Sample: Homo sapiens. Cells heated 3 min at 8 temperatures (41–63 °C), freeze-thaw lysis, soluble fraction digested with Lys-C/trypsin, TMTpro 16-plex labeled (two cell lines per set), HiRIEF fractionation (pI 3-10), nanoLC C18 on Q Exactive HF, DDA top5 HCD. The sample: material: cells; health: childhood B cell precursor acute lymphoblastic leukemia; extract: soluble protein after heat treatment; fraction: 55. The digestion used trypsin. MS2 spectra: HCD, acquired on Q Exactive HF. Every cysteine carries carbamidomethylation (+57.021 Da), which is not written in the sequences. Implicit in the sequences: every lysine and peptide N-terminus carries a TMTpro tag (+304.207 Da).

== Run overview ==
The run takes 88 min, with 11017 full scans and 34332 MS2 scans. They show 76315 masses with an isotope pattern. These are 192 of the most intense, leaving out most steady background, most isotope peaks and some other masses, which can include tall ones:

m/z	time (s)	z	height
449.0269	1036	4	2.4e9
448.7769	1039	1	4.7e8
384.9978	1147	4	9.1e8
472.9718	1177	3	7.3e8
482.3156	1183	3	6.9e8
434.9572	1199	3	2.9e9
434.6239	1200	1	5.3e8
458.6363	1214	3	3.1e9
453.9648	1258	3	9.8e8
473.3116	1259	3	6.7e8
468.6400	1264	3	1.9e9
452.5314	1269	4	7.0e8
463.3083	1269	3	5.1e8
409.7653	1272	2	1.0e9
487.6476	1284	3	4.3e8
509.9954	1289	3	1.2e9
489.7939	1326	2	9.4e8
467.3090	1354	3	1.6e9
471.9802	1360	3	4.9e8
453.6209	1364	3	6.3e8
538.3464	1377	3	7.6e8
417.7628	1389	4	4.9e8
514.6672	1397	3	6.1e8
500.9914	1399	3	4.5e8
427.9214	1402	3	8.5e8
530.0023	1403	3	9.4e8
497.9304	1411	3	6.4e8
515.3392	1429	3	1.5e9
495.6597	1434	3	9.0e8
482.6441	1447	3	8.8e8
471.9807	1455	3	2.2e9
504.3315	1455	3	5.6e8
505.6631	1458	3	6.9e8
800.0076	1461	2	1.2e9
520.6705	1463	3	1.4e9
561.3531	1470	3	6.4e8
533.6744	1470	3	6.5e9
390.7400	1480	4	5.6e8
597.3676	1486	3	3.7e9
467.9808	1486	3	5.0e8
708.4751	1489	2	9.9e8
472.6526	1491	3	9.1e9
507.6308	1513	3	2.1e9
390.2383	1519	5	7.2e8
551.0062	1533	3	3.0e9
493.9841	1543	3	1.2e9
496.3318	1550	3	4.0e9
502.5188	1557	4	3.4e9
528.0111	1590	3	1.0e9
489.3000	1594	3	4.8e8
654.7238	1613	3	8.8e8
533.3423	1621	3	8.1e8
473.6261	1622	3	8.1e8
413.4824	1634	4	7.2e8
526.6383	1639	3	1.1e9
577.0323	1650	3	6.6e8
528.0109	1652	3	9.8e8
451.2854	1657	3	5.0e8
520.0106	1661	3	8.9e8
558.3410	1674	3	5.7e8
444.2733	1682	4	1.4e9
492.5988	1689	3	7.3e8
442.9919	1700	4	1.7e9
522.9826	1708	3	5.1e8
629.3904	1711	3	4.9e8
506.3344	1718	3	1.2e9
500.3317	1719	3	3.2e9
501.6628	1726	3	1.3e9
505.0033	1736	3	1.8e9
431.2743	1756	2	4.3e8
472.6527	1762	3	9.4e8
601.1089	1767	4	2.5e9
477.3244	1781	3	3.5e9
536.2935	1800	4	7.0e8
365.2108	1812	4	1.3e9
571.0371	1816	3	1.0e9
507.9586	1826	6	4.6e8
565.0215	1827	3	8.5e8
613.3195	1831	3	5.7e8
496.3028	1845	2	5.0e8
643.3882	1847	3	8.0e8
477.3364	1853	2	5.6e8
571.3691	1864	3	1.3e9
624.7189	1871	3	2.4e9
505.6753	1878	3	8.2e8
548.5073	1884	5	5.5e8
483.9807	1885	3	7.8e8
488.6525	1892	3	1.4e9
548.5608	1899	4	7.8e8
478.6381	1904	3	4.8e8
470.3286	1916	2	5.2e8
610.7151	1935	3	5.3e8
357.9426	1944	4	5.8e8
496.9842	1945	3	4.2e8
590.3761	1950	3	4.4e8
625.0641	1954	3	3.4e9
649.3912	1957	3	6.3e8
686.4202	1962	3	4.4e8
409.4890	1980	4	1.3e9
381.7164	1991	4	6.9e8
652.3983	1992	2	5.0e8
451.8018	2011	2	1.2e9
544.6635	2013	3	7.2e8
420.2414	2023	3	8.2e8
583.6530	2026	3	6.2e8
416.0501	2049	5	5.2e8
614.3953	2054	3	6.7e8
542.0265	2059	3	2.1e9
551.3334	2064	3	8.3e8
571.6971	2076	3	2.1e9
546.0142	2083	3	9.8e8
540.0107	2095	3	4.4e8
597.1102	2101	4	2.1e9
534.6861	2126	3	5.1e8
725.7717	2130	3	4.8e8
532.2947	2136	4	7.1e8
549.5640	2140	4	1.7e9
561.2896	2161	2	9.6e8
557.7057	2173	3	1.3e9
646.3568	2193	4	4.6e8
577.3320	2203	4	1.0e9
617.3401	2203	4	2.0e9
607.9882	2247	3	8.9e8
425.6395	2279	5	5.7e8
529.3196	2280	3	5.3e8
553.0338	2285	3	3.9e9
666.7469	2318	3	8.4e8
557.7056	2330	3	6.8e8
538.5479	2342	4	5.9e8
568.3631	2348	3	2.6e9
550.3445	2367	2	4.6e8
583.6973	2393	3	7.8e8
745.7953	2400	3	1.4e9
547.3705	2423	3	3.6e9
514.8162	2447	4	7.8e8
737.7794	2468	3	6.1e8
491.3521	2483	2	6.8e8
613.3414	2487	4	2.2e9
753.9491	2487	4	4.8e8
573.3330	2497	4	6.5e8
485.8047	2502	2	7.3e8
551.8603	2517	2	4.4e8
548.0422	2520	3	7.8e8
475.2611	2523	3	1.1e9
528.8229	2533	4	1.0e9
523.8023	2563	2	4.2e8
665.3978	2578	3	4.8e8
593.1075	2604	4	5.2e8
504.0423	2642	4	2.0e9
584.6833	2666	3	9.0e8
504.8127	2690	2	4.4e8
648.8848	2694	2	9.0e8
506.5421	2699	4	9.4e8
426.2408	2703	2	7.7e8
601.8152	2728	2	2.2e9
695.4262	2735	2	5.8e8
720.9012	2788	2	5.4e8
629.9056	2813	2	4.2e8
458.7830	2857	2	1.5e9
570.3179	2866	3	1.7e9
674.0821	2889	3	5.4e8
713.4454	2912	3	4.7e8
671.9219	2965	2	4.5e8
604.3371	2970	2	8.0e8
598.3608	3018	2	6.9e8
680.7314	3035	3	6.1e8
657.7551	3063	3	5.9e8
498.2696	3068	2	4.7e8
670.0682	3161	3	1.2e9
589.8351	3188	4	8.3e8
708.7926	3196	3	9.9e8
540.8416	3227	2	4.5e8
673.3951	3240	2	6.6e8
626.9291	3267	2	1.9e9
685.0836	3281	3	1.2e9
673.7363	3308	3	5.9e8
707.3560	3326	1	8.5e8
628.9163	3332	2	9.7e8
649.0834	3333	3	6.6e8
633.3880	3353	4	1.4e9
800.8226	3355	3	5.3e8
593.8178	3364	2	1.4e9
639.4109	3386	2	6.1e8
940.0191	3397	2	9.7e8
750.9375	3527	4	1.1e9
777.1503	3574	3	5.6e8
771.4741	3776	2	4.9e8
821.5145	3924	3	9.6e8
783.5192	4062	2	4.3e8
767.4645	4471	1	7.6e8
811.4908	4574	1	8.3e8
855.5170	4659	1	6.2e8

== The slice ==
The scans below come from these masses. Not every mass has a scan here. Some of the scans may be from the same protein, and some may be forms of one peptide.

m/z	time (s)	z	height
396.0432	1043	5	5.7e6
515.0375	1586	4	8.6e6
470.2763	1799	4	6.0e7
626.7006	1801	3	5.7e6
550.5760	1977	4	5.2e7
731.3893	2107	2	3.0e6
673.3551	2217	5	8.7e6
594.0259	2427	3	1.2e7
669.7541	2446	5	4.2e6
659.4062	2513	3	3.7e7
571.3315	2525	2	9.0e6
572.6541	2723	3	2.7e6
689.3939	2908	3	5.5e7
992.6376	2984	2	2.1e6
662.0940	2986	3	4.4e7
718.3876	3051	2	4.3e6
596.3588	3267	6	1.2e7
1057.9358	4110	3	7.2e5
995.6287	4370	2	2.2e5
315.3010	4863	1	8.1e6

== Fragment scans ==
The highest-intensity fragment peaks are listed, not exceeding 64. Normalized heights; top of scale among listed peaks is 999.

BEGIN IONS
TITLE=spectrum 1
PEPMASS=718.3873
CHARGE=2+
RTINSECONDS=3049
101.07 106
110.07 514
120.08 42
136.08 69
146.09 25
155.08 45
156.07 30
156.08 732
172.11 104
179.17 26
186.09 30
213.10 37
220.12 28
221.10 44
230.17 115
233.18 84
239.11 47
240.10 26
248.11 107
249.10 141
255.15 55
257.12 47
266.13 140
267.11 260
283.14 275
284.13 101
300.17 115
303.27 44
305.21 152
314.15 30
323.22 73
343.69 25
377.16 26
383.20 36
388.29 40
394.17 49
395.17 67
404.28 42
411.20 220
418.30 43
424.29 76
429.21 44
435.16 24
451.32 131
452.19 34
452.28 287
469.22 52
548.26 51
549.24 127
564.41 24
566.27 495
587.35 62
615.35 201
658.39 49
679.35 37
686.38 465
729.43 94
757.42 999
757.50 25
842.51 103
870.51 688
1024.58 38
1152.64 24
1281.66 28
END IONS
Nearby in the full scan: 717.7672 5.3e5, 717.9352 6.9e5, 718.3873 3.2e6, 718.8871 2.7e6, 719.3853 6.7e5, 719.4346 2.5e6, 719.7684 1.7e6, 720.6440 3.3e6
Ions assigned:
101.07 → Imm-Q
110.07 → Imm-H
120.08 → Imm-F
136.08 → Imm-Y
155.08 → internal PG
156.08 → y1
186.09 → internal GQ
257.12 → internal QQ
266.13 → y2-H2O
267.11 → y2-NH3
283.14 → internal PGQ
284.13 → y2
305.21 → cleaved tag
314.15 → internal GQQ
395.17 → y3-NH3
411.20 → internal PGQQ
424.29 → a1
452.19 → y4-NH3
452.28 → b1
469.22 → y4
549.24 → y5-NH3
566.27 → y5
587.35 → a2
615.35 → b2
658.39 → a3
679.35 → y6
686.38 → b3
729.43 → a4
757.42 → b4
842.51 → a5
870.51 → b5
1024.58 → b7
1152.64 → b8
Best hit: FYAALPGQQH
Probability: 99%
Protein: Mediator of RNA polymerase II transcription subunit 1 (MED1, Q15648)

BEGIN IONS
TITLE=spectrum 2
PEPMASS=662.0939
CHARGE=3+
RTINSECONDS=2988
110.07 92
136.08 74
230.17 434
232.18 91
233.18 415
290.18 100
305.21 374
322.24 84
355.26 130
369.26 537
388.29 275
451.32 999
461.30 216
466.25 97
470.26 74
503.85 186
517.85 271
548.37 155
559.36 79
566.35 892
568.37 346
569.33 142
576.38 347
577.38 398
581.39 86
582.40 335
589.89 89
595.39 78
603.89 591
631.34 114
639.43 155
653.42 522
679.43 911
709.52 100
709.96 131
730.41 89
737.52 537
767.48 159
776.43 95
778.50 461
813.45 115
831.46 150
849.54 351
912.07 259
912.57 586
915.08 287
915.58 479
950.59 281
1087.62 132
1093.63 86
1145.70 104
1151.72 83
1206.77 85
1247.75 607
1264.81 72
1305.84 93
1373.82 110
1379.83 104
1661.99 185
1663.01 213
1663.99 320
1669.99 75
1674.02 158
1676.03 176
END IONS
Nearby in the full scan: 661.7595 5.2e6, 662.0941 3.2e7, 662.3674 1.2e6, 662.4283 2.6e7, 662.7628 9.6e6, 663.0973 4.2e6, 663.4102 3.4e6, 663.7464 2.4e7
Ions assigned:
305.21 → cleaved tag
369.26 → b1(2+)
451.32 → y1
461.30 → b3(2+)
470.26 → internal PSLTA
517.85 → b4(2+)
559.36 → b5-H2O(2+)
566.35 → y2
568.37 → b5(2+)
569.33 → internal PSLTAV
603.89 → b6(2+)
653.42 → b7(2+)
679.43 → y3
709.52 → a1
709.96 → b8(2+)
737.52 → b1
767.48 → b9(2+)
778.50 → y4
849.54 → y5
950.59 → y6
1206.77 → b6
1247.75 → y9
1305.84 → b7
Best hit: KPSLTAVIDK
Probability: 99%
Protein: Mediator of RNA polymerase II transcription subunit 1 (MED1, Q15648)

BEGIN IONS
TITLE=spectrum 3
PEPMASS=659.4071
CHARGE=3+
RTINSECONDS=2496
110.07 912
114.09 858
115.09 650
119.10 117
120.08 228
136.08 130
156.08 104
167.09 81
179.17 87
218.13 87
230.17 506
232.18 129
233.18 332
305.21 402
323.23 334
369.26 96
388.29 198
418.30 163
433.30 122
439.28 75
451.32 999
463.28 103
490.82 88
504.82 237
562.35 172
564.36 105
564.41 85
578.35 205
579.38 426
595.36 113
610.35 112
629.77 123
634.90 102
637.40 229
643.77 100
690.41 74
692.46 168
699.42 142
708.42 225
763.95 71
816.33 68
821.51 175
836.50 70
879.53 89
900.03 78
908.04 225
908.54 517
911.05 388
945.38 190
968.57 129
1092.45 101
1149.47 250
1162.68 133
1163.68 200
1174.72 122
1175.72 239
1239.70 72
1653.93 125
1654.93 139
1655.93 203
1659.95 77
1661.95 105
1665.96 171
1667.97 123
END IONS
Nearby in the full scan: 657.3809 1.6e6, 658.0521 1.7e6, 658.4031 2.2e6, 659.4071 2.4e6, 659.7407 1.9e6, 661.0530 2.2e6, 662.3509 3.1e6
Ions assigned:
120.08 → Imm-F
305.21 → cleaved tag
369.26 → b1(2+)
433.30 → b2(2+)
451.32 → y1
504.82 → b3(2+)
562.35 → y2-NH3
578.35 → b4(2+)
579.38 → y2
634.90 → b5(2+)
690.41 → y3-H2O
699.42 → b6(2+)
708.42 → y3
821.51 → y4
968.57 → y5
1239.70 → y7
Best hit: KQE[Methyl]FLEQK
Probability: 90%
Protein: Charged multivesicular body protein 4a (CHMP4A, Q9BY43)

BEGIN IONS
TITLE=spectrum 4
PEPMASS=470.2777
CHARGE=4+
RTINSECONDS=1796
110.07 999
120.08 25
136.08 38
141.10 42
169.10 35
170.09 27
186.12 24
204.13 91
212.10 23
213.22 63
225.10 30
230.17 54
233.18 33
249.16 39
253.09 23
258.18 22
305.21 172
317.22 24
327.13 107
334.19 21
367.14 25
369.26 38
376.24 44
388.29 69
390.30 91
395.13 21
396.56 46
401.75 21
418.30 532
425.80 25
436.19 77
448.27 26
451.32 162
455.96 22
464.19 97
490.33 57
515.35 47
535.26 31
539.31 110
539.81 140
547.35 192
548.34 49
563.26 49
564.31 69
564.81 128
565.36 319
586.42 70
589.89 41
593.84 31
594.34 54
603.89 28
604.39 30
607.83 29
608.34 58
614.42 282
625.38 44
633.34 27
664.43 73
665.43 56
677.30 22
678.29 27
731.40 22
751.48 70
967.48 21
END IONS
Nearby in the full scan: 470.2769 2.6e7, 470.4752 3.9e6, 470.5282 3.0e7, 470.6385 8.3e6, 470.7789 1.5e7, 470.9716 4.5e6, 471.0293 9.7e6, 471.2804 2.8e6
Ions assigned:
110.07 → Imm-H
212.10 → internal PN
225.10 → internal DH-CO
253.09 → internal DH
305.21 → cleaved tag
327.13 → internal PND
334.19 → internal PVH
367.14 → internal NDH
376.24 → b4(2+)
390.30 → a1
418.30 → b1
451.32 → y1
464.19 → internal HPND
515.35 → b2
539.31 → b7(2+)
539.81 → b7(2+) isotope
548.34 → y2-NH3
563.26 → internal PNDHV
564.31 → y7(2+)
565.36 → y2
586.42 → a3
607.83 → b8(2+)
614.42 → b3
664.43 → y3
677.30 → internal PNDHVN
751.48 → b4
Best hit: IPVHPNDHVNK
Probability: 99%
Protein: Fumarate hydratase, mitochondrial (FH, P07954)

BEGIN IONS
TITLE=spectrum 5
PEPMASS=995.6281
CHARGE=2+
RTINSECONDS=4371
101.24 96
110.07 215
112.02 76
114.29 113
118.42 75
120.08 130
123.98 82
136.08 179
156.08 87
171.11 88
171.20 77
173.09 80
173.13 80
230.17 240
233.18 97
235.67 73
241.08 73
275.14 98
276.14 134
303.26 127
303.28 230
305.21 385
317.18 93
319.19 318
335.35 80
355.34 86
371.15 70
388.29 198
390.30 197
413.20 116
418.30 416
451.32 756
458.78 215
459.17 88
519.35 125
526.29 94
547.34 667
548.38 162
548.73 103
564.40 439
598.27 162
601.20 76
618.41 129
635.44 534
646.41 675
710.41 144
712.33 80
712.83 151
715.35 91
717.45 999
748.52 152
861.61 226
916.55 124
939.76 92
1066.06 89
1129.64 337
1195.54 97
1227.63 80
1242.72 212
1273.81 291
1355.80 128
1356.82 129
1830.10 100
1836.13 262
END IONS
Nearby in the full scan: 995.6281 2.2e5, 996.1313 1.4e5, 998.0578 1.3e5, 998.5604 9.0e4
Ions assigned:
171.11 → internal VA
305.21 → cleaved tag
390.30 → a1
413.20 → internal PISD
418.30 → b1
451.32 → y1
519.35 → a2
526.29 → internal PISDI
547.34 → b2
564.40 → y2
618.41 → a3
635.44 → y3
646.41 → b3
717.45 → b4
748.52 → y4
861.61 → y5
1129.64 → b8
1242.72 → b9
1273.81 → y9
1355.80 → b10
1356.82 → b10 isotope
Best hit: LEVAPISDIIAIK
Probability: 99%
Protein: Electron transfer flavoprotein subunit alpha, mitochondrial (ETFA, P13804)

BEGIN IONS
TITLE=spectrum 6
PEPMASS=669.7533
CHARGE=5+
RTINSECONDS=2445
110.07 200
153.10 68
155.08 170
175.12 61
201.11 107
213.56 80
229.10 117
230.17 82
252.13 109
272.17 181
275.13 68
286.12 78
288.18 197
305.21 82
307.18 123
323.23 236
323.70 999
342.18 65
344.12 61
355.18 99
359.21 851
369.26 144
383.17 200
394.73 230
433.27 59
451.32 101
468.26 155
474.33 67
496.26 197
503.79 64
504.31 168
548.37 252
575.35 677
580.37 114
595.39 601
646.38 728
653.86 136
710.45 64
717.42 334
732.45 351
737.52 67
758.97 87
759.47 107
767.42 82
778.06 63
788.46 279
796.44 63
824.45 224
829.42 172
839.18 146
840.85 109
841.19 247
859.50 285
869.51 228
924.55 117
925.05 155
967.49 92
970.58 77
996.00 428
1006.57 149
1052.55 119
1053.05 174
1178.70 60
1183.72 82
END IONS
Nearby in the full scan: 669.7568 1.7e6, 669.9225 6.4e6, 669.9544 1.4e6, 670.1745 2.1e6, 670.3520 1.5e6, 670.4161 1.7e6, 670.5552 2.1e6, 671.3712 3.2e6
Ions assigned:
110.07 → Imm-H
155.08 → internal PG
175.12 → y1
201.11 → internal PM-CO
229.10 → internal PM
252.13 → internal PGP
272.17 → y2
275.13 → internal HH
286.12 → internal GPM
305.21 → cleaved tag
342.18 → internal PML
383.17 → internal PGPM
433.27 → b2
496.26 → internal PGPML
503.79 → y8(2+)
504.31 → b3
575.35 → b4
595.39 → y5
646.38 → b5
653.86 → y11(2+)
717.42 → b6
732.45 → y6
767.42 → y14(2+)
778.06 → y24(3+)
788.46 → b7
824.45 → y16(2+)
829.42 → y26(3+)
859.50 → b8
869.51 → y7
967.49 → y20(2+)
996.00 → y21(2+)
1006.57 → y8
1052.55 → y22(2+)
1053.05 → y22(2+) isotope
Best hit: GAAAAAAAPGPMLGGGGDGGGGLNSVHHHPLLPR
Probability: 99%
Protein: AT-rich interactive domain-containing protein 1B (ARID1B, Q8NFD5)

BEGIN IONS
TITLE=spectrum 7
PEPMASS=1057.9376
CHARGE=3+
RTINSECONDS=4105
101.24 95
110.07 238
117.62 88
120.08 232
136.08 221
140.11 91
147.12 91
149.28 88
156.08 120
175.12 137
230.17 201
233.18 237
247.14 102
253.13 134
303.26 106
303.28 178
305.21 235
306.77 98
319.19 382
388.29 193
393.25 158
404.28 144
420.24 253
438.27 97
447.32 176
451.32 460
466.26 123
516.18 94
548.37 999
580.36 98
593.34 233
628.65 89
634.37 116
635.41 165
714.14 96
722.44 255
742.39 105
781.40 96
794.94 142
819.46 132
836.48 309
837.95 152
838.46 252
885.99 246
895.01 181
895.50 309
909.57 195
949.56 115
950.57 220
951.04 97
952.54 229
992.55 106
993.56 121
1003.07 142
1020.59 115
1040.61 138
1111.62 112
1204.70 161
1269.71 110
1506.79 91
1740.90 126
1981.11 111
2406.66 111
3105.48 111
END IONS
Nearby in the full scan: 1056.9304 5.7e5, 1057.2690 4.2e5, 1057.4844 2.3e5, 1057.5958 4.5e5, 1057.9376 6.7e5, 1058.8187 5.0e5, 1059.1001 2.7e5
Ions assigned:
120.08 → Imm-F
136.08 → Imm-Y
305.21 → cleaved tag
420.24 → b1
451.32 → y1
548.37 → y2
635.41 → y3
722.44 → y4
819.46 → y5-NH3
836.48 → y5
837.95 → b10(2+)
885.99 → b11-NH3(2+)
909.57 → b3
949.56 → y6
950.57 → y6 isotope
951.04 → b12(2+)
992.55 → b13-H2O(2+)
1020.59 → y7
Best hit: DGKPPYSYASLITFAINSSPK with an M+3 precursor
Probability: 99%
Protein: Forkhead box protein J3 (FOXJ3, Q9UPW0)

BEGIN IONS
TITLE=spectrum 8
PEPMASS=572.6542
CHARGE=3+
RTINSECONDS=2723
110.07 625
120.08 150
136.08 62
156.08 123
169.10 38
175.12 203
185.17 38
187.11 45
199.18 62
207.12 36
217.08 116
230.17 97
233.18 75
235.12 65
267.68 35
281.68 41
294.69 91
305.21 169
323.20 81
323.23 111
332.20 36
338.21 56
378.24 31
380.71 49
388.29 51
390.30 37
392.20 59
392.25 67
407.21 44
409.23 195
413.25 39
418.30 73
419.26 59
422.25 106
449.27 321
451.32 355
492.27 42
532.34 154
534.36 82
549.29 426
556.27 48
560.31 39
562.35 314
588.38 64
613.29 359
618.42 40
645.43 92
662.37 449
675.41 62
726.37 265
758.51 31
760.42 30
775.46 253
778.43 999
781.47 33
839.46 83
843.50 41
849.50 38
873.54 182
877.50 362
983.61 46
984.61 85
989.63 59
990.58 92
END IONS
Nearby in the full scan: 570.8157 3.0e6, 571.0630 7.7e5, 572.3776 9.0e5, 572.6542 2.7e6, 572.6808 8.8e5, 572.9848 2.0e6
Ions assigned:
110.07 → Imm-H
175.12 → y1
207.12 → internal PH-CO
217.08 → internal TD
235.12 → internal PH
305.21 → cleaved tag
392.20 → y3-NH3
392.25 → b1
409.23 → y3
449.27 → b2
492.27 → y4-CH4SO
534.36 → a3
549.29 → y5-CH4SO
556.27 → y4
562.35 → b3
613.29 → y5
662.37 → y6-CH4SO
726.37 → y6
760.42 → b5-H2O
775.46 → y7-CH4SO
778.43 → b5
839.46 → y7
849.50 → a6
877.50 → b6
990.58 → b7
Best hit: SGITDVIIGM[Oxidation]PHR
Probability: 99%
Protein: 2-oxoadipate dehydrogenase complex component E1 (DHTKD1, Q96HY7)

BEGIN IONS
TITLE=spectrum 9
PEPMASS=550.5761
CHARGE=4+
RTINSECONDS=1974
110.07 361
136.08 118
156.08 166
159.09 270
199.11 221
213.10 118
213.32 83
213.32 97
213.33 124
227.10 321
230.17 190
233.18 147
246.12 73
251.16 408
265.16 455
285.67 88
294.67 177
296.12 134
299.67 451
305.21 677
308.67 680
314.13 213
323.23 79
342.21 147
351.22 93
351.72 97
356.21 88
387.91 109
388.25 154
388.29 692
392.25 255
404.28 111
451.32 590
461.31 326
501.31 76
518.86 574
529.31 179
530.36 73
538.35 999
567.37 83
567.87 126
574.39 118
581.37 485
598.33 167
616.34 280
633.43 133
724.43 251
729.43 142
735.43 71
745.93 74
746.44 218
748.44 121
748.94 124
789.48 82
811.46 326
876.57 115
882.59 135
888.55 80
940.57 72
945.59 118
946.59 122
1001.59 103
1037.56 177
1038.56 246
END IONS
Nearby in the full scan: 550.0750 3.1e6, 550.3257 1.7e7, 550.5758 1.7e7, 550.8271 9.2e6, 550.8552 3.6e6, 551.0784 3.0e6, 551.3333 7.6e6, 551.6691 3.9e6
Ions assigned:
110.07 → Imm-H
159.09 → Imm-W
199.11 → internal PE-CO
227.10 → internal PE
265.16 → b2(2+)
296.12 → internal PES-H2O
299.67 → b3-H2O(2+)
305.21 → cleaved tag
308.67 → b3(2+)
314.13 → internal PES
356.21 → b4-H2O(2+)
387.91 → b5(3+)
388.25 → b5(3+) isotope
392.25 → b1
451.32 → y1
501.31 → a2
529.31 → b2
530.36 → internal KP
538.35 → y2
581.37 → b5(2+)
598.33 → b3-H2O
616.34 → b3
633.43 → internal SIK
724.43 → y3
729.43 → b4
735.43 → y7(2+)
746.44 → internal KPES
811.46 → y4
1037.56 → y6
1038.56 → y6 isotope
Best hit: SHSIKPESWSK with an M+1 precursor
Probability: 99%
Protein: Mediator of RNA polymerase II transcription subunit 1 (MED1, Q15648)

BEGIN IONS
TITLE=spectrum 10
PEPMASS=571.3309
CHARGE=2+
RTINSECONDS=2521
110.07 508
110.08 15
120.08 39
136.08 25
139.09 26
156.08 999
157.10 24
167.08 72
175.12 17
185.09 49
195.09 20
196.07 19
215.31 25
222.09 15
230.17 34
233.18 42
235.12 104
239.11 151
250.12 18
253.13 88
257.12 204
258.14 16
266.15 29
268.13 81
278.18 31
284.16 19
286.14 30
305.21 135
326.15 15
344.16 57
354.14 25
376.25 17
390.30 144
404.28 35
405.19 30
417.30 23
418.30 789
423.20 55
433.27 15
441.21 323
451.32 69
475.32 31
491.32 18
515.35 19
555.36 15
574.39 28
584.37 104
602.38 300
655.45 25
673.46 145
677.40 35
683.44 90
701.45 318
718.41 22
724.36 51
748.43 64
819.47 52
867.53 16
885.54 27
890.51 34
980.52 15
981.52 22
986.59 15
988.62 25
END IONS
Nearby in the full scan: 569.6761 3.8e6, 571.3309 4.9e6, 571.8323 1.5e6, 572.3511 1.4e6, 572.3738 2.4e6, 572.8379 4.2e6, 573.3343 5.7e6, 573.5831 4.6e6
Ions assigned:
110.07 → Imm-H
156.08 → y1
157.10 → internal PS-CO
167.08 → internal PS-H2O
185.09 → internal PS
239.11 → y2-H2O
257.12 → y2
266.15 → internal PSV-H2O
268.13 → internal PST-H2O
284.16 → internal PSV
286.14 → internal PST
305.21 → cleaved tag
326.15 → y3-H2O
344.16 → y3
390.30 → a1
418.30 → b1
423.20 → y4-H2O
441.21 → y4
515.35 → b2
574.39 → a3
584.37 → b3-H2O
602.38 → b3
673.46 → a4
683.44 → b4-H2O
701.45 → b4
724.36 → y7
867.53 → b6-H2O
885.54 → b6
986.59 → b7
Best hit: LPSVPSTH
Probability: 99%
Protein: Charged multivesicular body protein 4a (CHMP4A, Q9BY43)

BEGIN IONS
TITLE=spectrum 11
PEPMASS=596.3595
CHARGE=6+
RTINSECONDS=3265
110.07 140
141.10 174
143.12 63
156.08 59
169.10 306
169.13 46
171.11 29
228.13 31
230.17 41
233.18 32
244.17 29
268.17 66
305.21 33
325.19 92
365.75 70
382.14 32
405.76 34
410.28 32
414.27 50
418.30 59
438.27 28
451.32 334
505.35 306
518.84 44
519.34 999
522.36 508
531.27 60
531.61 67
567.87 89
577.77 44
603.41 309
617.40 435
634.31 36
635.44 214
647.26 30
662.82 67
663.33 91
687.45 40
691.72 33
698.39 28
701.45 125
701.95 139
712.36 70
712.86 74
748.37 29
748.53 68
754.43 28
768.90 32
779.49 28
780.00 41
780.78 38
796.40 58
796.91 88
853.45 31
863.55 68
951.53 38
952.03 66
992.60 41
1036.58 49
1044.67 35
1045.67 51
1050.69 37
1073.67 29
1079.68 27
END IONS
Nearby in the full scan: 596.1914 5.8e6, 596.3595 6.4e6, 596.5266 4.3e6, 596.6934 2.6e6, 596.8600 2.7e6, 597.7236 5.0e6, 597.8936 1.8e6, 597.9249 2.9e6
Ions assigned:
110.07 → Imm-H
141.10 → internal PA-CO
143.12 → internal AV-CO
169.10 → internal PA
171.11 → internal AV
228.13 → internal AVG
268.17 → internal VPA
305.21 → cleaved tag
325.19 → internal PAVG
365.75 → b4(2+)
382.14 → internal HED
405.76 → b5-NH3(2+)
414.27 → b5(2+)
418.30 → b1
438.27 → internal PAVGI
451.32 → y1
519.34 → b7(2+)
522.36 → y2
567.87 → b8(2+)
617.40 → b9(2+)
635.44 → y3
701.45 → b11(2+)
701.95 → b11(2+) isotope
748.53 → y4
754.43 → y10(2+)
779.49 → b13(2+)
780.00 → b13(2+) isotope
863.55 → y5
951.53 → y14(2+)
952.03 → y14(2+) isotope
992.60 → y6
1036.58 → y16(2+)
Best hit: LVGRPPLPVPAVGIGTVHLHQHEDILAK with an M+1 precursor
Probability: 99%
Protein: 2-oxoadipate dehydrogenase complex component E1 (DHTKD1, Q96HY7)

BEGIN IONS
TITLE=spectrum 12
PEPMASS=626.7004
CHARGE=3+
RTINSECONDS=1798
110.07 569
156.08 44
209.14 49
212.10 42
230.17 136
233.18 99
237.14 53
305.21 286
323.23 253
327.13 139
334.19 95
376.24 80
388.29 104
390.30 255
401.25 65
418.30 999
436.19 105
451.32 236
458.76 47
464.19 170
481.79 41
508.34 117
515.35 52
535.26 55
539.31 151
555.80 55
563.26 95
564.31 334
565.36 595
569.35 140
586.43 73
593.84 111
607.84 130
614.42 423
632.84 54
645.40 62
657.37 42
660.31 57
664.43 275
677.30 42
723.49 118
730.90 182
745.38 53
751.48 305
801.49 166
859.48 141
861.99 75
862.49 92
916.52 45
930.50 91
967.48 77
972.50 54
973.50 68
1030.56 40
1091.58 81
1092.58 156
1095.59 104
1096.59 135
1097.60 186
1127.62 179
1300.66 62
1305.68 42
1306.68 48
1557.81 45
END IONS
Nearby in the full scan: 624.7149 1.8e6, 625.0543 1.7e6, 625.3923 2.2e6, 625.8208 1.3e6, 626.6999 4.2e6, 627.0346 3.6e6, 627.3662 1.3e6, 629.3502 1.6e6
The same neutral mass as scan 4, in a different charge state and at about the same time. Shared peaks include that scan's b4, b4(2+), b7(2+), b8(2+), y1, y2, y3 and y7(2+).
Ions assigned:
110.07 → Imm-H
209.14 → internal VH-CO
212.10 → internal PN
237.14 → internal VH
305.21 → cleaved tag
327.13 → internal PND
334.19 → internal PVH
376.24 → b4(2+)
390.30 → a1
401.25 → y4(2+)
418.30 → b1
451.32 → y1
458.76 → y5(2+)
464.19 → internal HPND
481.79 → b6(2+)
515.35 → b2
539.31 → b7(2+)
555.80 → y7-NH3(2+)
563.26 → internal PNDHV
564.31 → y7(2+)
565.36 → y2
586.43 → a3
607.84 → b8(2+)
614.42 → b3
632.84 → y8(2+)
657.37 → b9(2+)
660.31 → internal PVHPND
664.43 → y3
677.30 → internal PNDHVN
723.49 → a4
730.90 → y10(2+)
751.48 → b4
801.49 → y4
916.52 → y5
1030.56 → y6
1127.62 → y7
Best hit: IPVHPNDHVNK
Probability: 99%
Protein: Fumarate hydratase, mitochondrial (FH, P07954)

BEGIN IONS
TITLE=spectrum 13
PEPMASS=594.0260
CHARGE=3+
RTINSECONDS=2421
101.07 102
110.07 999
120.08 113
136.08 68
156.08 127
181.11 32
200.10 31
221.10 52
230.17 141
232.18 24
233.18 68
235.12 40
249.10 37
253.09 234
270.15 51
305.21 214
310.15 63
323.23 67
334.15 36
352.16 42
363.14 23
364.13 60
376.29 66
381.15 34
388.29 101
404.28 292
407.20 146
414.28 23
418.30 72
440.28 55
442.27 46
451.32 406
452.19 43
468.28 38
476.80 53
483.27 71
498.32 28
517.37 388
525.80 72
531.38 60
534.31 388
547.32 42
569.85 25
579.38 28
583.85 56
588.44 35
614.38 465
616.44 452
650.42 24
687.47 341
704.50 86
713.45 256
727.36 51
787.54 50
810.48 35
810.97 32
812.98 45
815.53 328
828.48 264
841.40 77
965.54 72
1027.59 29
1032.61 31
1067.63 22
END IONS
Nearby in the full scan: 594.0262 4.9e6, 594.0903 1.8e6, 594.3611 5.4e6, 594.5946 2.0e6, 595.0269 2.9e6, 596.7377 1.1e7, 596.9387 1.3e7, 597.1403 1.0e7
Ions assigned:
101.07 → Imm-Q
110.07 → Imm-H
136.08 → Imm-Y
200.10 → internal AQ
253.09 → internal HD
305.21 → cleaved tag
352.16 → internal HDV
376.29 → a1
381.15 → internal QHD
404.28 → b1
451.32 → y1
452.19 → internal AQHD
476.80 → b6(2+)
483.27 → y5(2+)
517.37 → b2
525.80 → b7-NH3(2+)
534.31 → b7(2+)
583.85 → b8(2+)
588.44 → a3
614.38 → y2
616.44 → b3
687.47 → b4
713.45 → y3
787.54 → a5
815.53 → b5
828.48 → y4
965.54 → y5
1067.63 → b7
Best hit: VLVAQHDVYK
Probability: 99%
Protein: Electron transfer flavoprotein subunit alpha, mitochondrial (ETFA, P13804)

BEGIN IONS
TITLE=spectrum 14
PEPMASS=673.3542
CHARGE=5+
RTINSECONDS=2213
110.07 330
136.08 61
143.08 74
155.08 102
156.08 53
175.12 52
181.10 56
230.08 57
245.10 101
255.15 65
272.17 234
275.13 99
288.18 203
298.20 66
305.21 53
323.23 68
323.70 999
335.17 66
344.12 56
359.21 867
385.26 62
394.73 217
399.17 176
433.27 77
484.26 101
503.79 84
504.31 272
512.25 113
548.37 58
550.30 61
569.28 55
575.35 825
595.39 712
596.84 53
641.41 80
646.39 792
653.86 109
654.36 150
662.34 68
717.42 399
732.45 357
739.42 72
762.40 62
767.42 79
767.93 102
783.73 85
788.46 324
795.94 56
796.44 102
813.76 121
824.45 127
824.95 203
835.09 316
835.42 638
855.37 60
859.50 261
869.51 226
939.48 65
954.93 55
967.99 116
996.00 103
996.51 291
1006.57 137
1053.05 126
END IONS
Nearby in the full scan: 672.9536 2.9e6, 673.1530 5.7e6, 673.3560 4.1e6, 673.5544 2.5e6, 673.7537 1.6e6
Ions assigned:
110.07 → Imm-H
143.08 → internal AA
155.08 → internal PG
175.12 → y1
230.08 → internal GGD
245.10 → internal PM[Oxidation]
255.15 → y2-NH3
272.17 → y2
275.13 → internal HH
298.20 → y5(2+)
305.21 → cleaved tag
385.26 → y3
399.17 → internal PGPM[Oxidation]
433.27 → b2
503.79 → y8(2+)
504.31 → b3
512.25 → internal PGPM[Oxidation]L
569.28 → internal PGPM[Oxidation]LG
575.35 → b4
595.39 → y5
596.84 → y10(2+)
646.39 → b5
653.86 → y11(2+)
654.36 → y11(2+) isotope
717.42 → b6
732.45 → y6
767.42 → y14(2+)
767.93 → y14(2+) isotope
788.46 → b7
795.94 → y15(2+)
796.44 → y15(2+) isotope
824.45 → y16(2+)
824.95 → y16(2+) isotope
859.50 → b8
869.51 → y7
996.00 → y21(2+)
996.51 → y21(2+) isotope
1006.57 → y8
Best hit: GAAAAAAAPGPM[Oxidation]LGGGGDGGGGLNSVHHHPLLPR with an M+2 precursor
Probability: 90%
Also possible: GAAAAAAAP[Oxidation]GPMLGGGGDGGGGLNSVHHHPLLPR with an M+2 precursor (10%)
Positional isomers that this scan does not fully resolve.
Protein: AT-rich interactive domain-containing protein 1B (ARID1B, Q8NFD5)

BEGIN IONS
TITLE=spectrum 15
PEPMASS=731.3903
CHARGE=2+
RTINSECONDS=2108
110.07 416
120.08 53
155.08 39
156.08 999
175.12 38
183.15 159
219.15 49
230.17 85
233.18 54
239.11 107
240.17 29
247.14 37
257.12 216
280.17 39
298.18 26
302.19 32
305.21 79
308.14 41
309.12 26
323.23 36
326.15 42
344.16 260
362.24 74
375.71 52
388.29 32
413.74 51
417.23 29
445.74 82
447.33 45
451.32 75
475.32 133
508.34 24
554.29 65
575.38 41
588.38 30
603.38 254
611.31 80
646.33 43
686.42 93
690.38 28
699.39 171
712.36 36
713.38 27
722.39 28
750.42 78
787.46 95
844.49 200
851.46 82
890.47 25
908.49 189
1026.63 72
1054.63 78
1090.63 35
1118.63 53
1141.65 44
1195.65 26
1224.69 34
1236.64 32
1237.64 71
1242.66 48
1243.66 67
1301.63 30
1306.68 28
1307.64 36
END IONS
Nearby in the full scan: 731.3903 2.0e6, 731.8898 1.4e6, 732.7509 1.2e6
Ions assigned:
110.07 → Imm-H
155.08 → internal GP
156.08 → y1
239.11 → y2-H2O
257.12 → y2
280.17 → internal PIS-H2O
298.18 → internal PIS
305.21 → cleaved tag
326.15 → y3-H2O
344.16 → y3
362.24 → b1
447.33 → a2
475.32 → b2
554.29 → y5
575.38 → a3
603.38 → b3
611.31 → y6
686.42 → b4-CH4SO
699.39 → precursor-CH4SO(2+)
712.36 → y7
722.39 → precursor-H2O(2+)
750.42 → b4
787.46 → b5-CH4SO
844.49 → b6-CH4SO
851.46 → b5
890.47 → b6-H2O
908.49 → b6
1054.63 → b8-CH4SO
1090.63 → a8
1118.63 → b8
1141.65 → b9-CH4SO
Best hit: GLQM[Oxidation]TGPISTH
Probability: 99%
Protein: GATOR1 complex protein DEPDC5 (DEPDC5, O75140)

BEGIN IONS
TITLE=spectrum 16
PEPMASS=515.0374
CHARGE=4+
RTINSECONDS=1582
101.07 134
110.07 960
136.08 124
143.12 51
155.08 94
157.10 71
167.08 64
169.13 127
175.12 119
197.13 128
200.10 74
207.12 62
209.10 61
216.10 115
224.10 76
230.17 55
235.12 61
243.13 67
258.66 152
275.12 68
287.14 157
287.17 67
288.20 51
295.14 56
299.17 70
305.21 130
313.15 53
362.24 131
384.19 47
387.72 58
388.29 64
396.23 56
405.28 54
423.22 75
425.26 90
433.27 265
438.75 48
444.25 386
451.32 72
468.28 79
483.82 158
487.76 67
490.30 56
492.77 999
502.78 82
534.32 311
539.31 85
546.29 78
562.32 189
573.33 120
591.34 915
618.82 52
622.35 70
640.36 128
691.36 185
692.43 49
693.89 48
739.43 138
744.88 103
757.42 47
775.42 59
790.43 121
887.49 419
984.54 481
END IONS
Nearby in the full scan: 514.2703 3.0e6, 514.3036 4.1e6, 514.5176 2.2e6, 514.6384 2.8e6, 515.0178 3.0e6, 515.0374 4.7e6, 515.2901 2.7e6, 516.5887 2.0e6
Ions assigned:
101.07 → Imm-Q
110.07 → Imm-H
155.08 → internal GP
169.13 → internal VP-CO
175.12 → y1
197.13 → internal VP
200.10 → internal QA
216.10 → internal SQ
275.12 → internal HH
287.14 → internal SQA
288.20 → y2
295.14 → internal PSQ-H2O
299.17 → internal QAV
305.21 → cleaved tag
313.15 → internal PSQ
362.24 → b1
384.19 → internal PSQA
405.28 → a2
423.22 → internal PPVE
425.26 → y3
433.27 → b2
444.25 → y7(2+)
492.77 → y8(2+)
534.32 → b3
562.32 → y4
573.33 → b4-H2O
591.34 → b4
691.36 → y5
757.42 → b6-H2O
775.42 → b6
790.43 → y6
887.49 → y7
984.54 → y8
Best hit: GATGPSQAVPPVEHHLR
Probability: 99%
Protein: Hexosaminidase D (HEXD, Q8WVB3)

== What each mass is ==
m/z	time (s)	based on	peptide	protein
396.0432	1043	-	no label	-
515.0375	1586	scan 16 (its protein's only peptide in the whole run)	GATGPSQAVPPVEHHLR	HEXD (rests on one peptide)
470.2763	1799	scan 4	IPVHPNDHVNK	FH
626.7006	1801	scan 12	IPVHPNDHVNK	FH
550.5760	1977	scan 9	SHSIKPESWSK with an M+1 precursor	MED1
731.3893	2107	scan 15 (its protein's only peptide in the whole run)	GLQM[Oxidation]TGPISTH	DEPDC5 (rests on one peptide)
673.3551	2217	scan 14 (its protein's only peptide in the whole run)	GAAAAAAAPGPM[Oxidation]LGGGGDGGGGLNSVHHHPLLPR with an M+2 precursor (site uncertain)	ARID1B (rests on one peptide)
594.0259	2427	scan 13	VLVAQHDVYK	ETFA
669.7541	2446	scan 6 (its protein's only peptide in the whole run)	GAAAAAAAPGPMLGGGGDGGGGLNSVHHHPLLPR	ARID1B (rests on one peptide)
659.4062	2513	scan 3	KQE[Methyl]FLEQK	CHMP4A
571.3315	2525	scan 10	LPSVPSTH	CHMP4A
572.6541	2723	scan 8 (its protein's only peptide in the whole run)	SGITDVIIGM[Oxidation]PHR	DHTKD1 (rests on one peptide)
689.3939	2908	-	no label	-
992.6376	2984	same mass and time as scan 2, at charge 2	KPSLTAVIDK	MED1
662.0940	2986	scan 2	KPSLTAVIDK	MED1
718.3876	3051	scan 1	FYAALPGQQH	MED1
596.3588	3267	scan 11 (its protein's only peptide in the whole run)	LVGRPPLPVPAVGIGTVHLHQHEDILAK with an M+1 precursor	DHTKD1 (rests on one peptide)
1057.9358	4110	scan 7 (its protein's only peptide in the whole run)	DGKPPYSYASLITFAINSSPK with an M+3 precursor	FOXJ3 (rests on one peptide)
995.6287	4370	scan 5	LEVAPISDIIAIK	ETFA
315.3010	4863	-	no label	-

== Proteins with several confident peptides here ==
- Scans 1, 2 and 9: 3 peptides of Mediator of RNA polymerase II transcription subunit 1 (MED1, Q15648). These scans cover residues 363-372, 1300-1309 and 1525-1535 of its 1581 residues.
- Scans 3 and 10: 2 peptides of Charged multivesicular body protein 4a (CHMP4A, Q9BY43). These scans cover residues 36-43 and 191-198 of its 222 residues.
- Scans 5 and 13: 2 peptides of Electron transfer flavoprotein subunit alpha, mitochondrial (ETFA, P13804). These scans cover residues 76-85 and 127-139 of its 333 residues.
- Scans 8 and 11: 2 peptides of 2-oxoadipate dehydrogenase complex component E1 (DHTKD1, Q96HY7). These scans cover residues 212-224 and 889-916 of its 919 residues.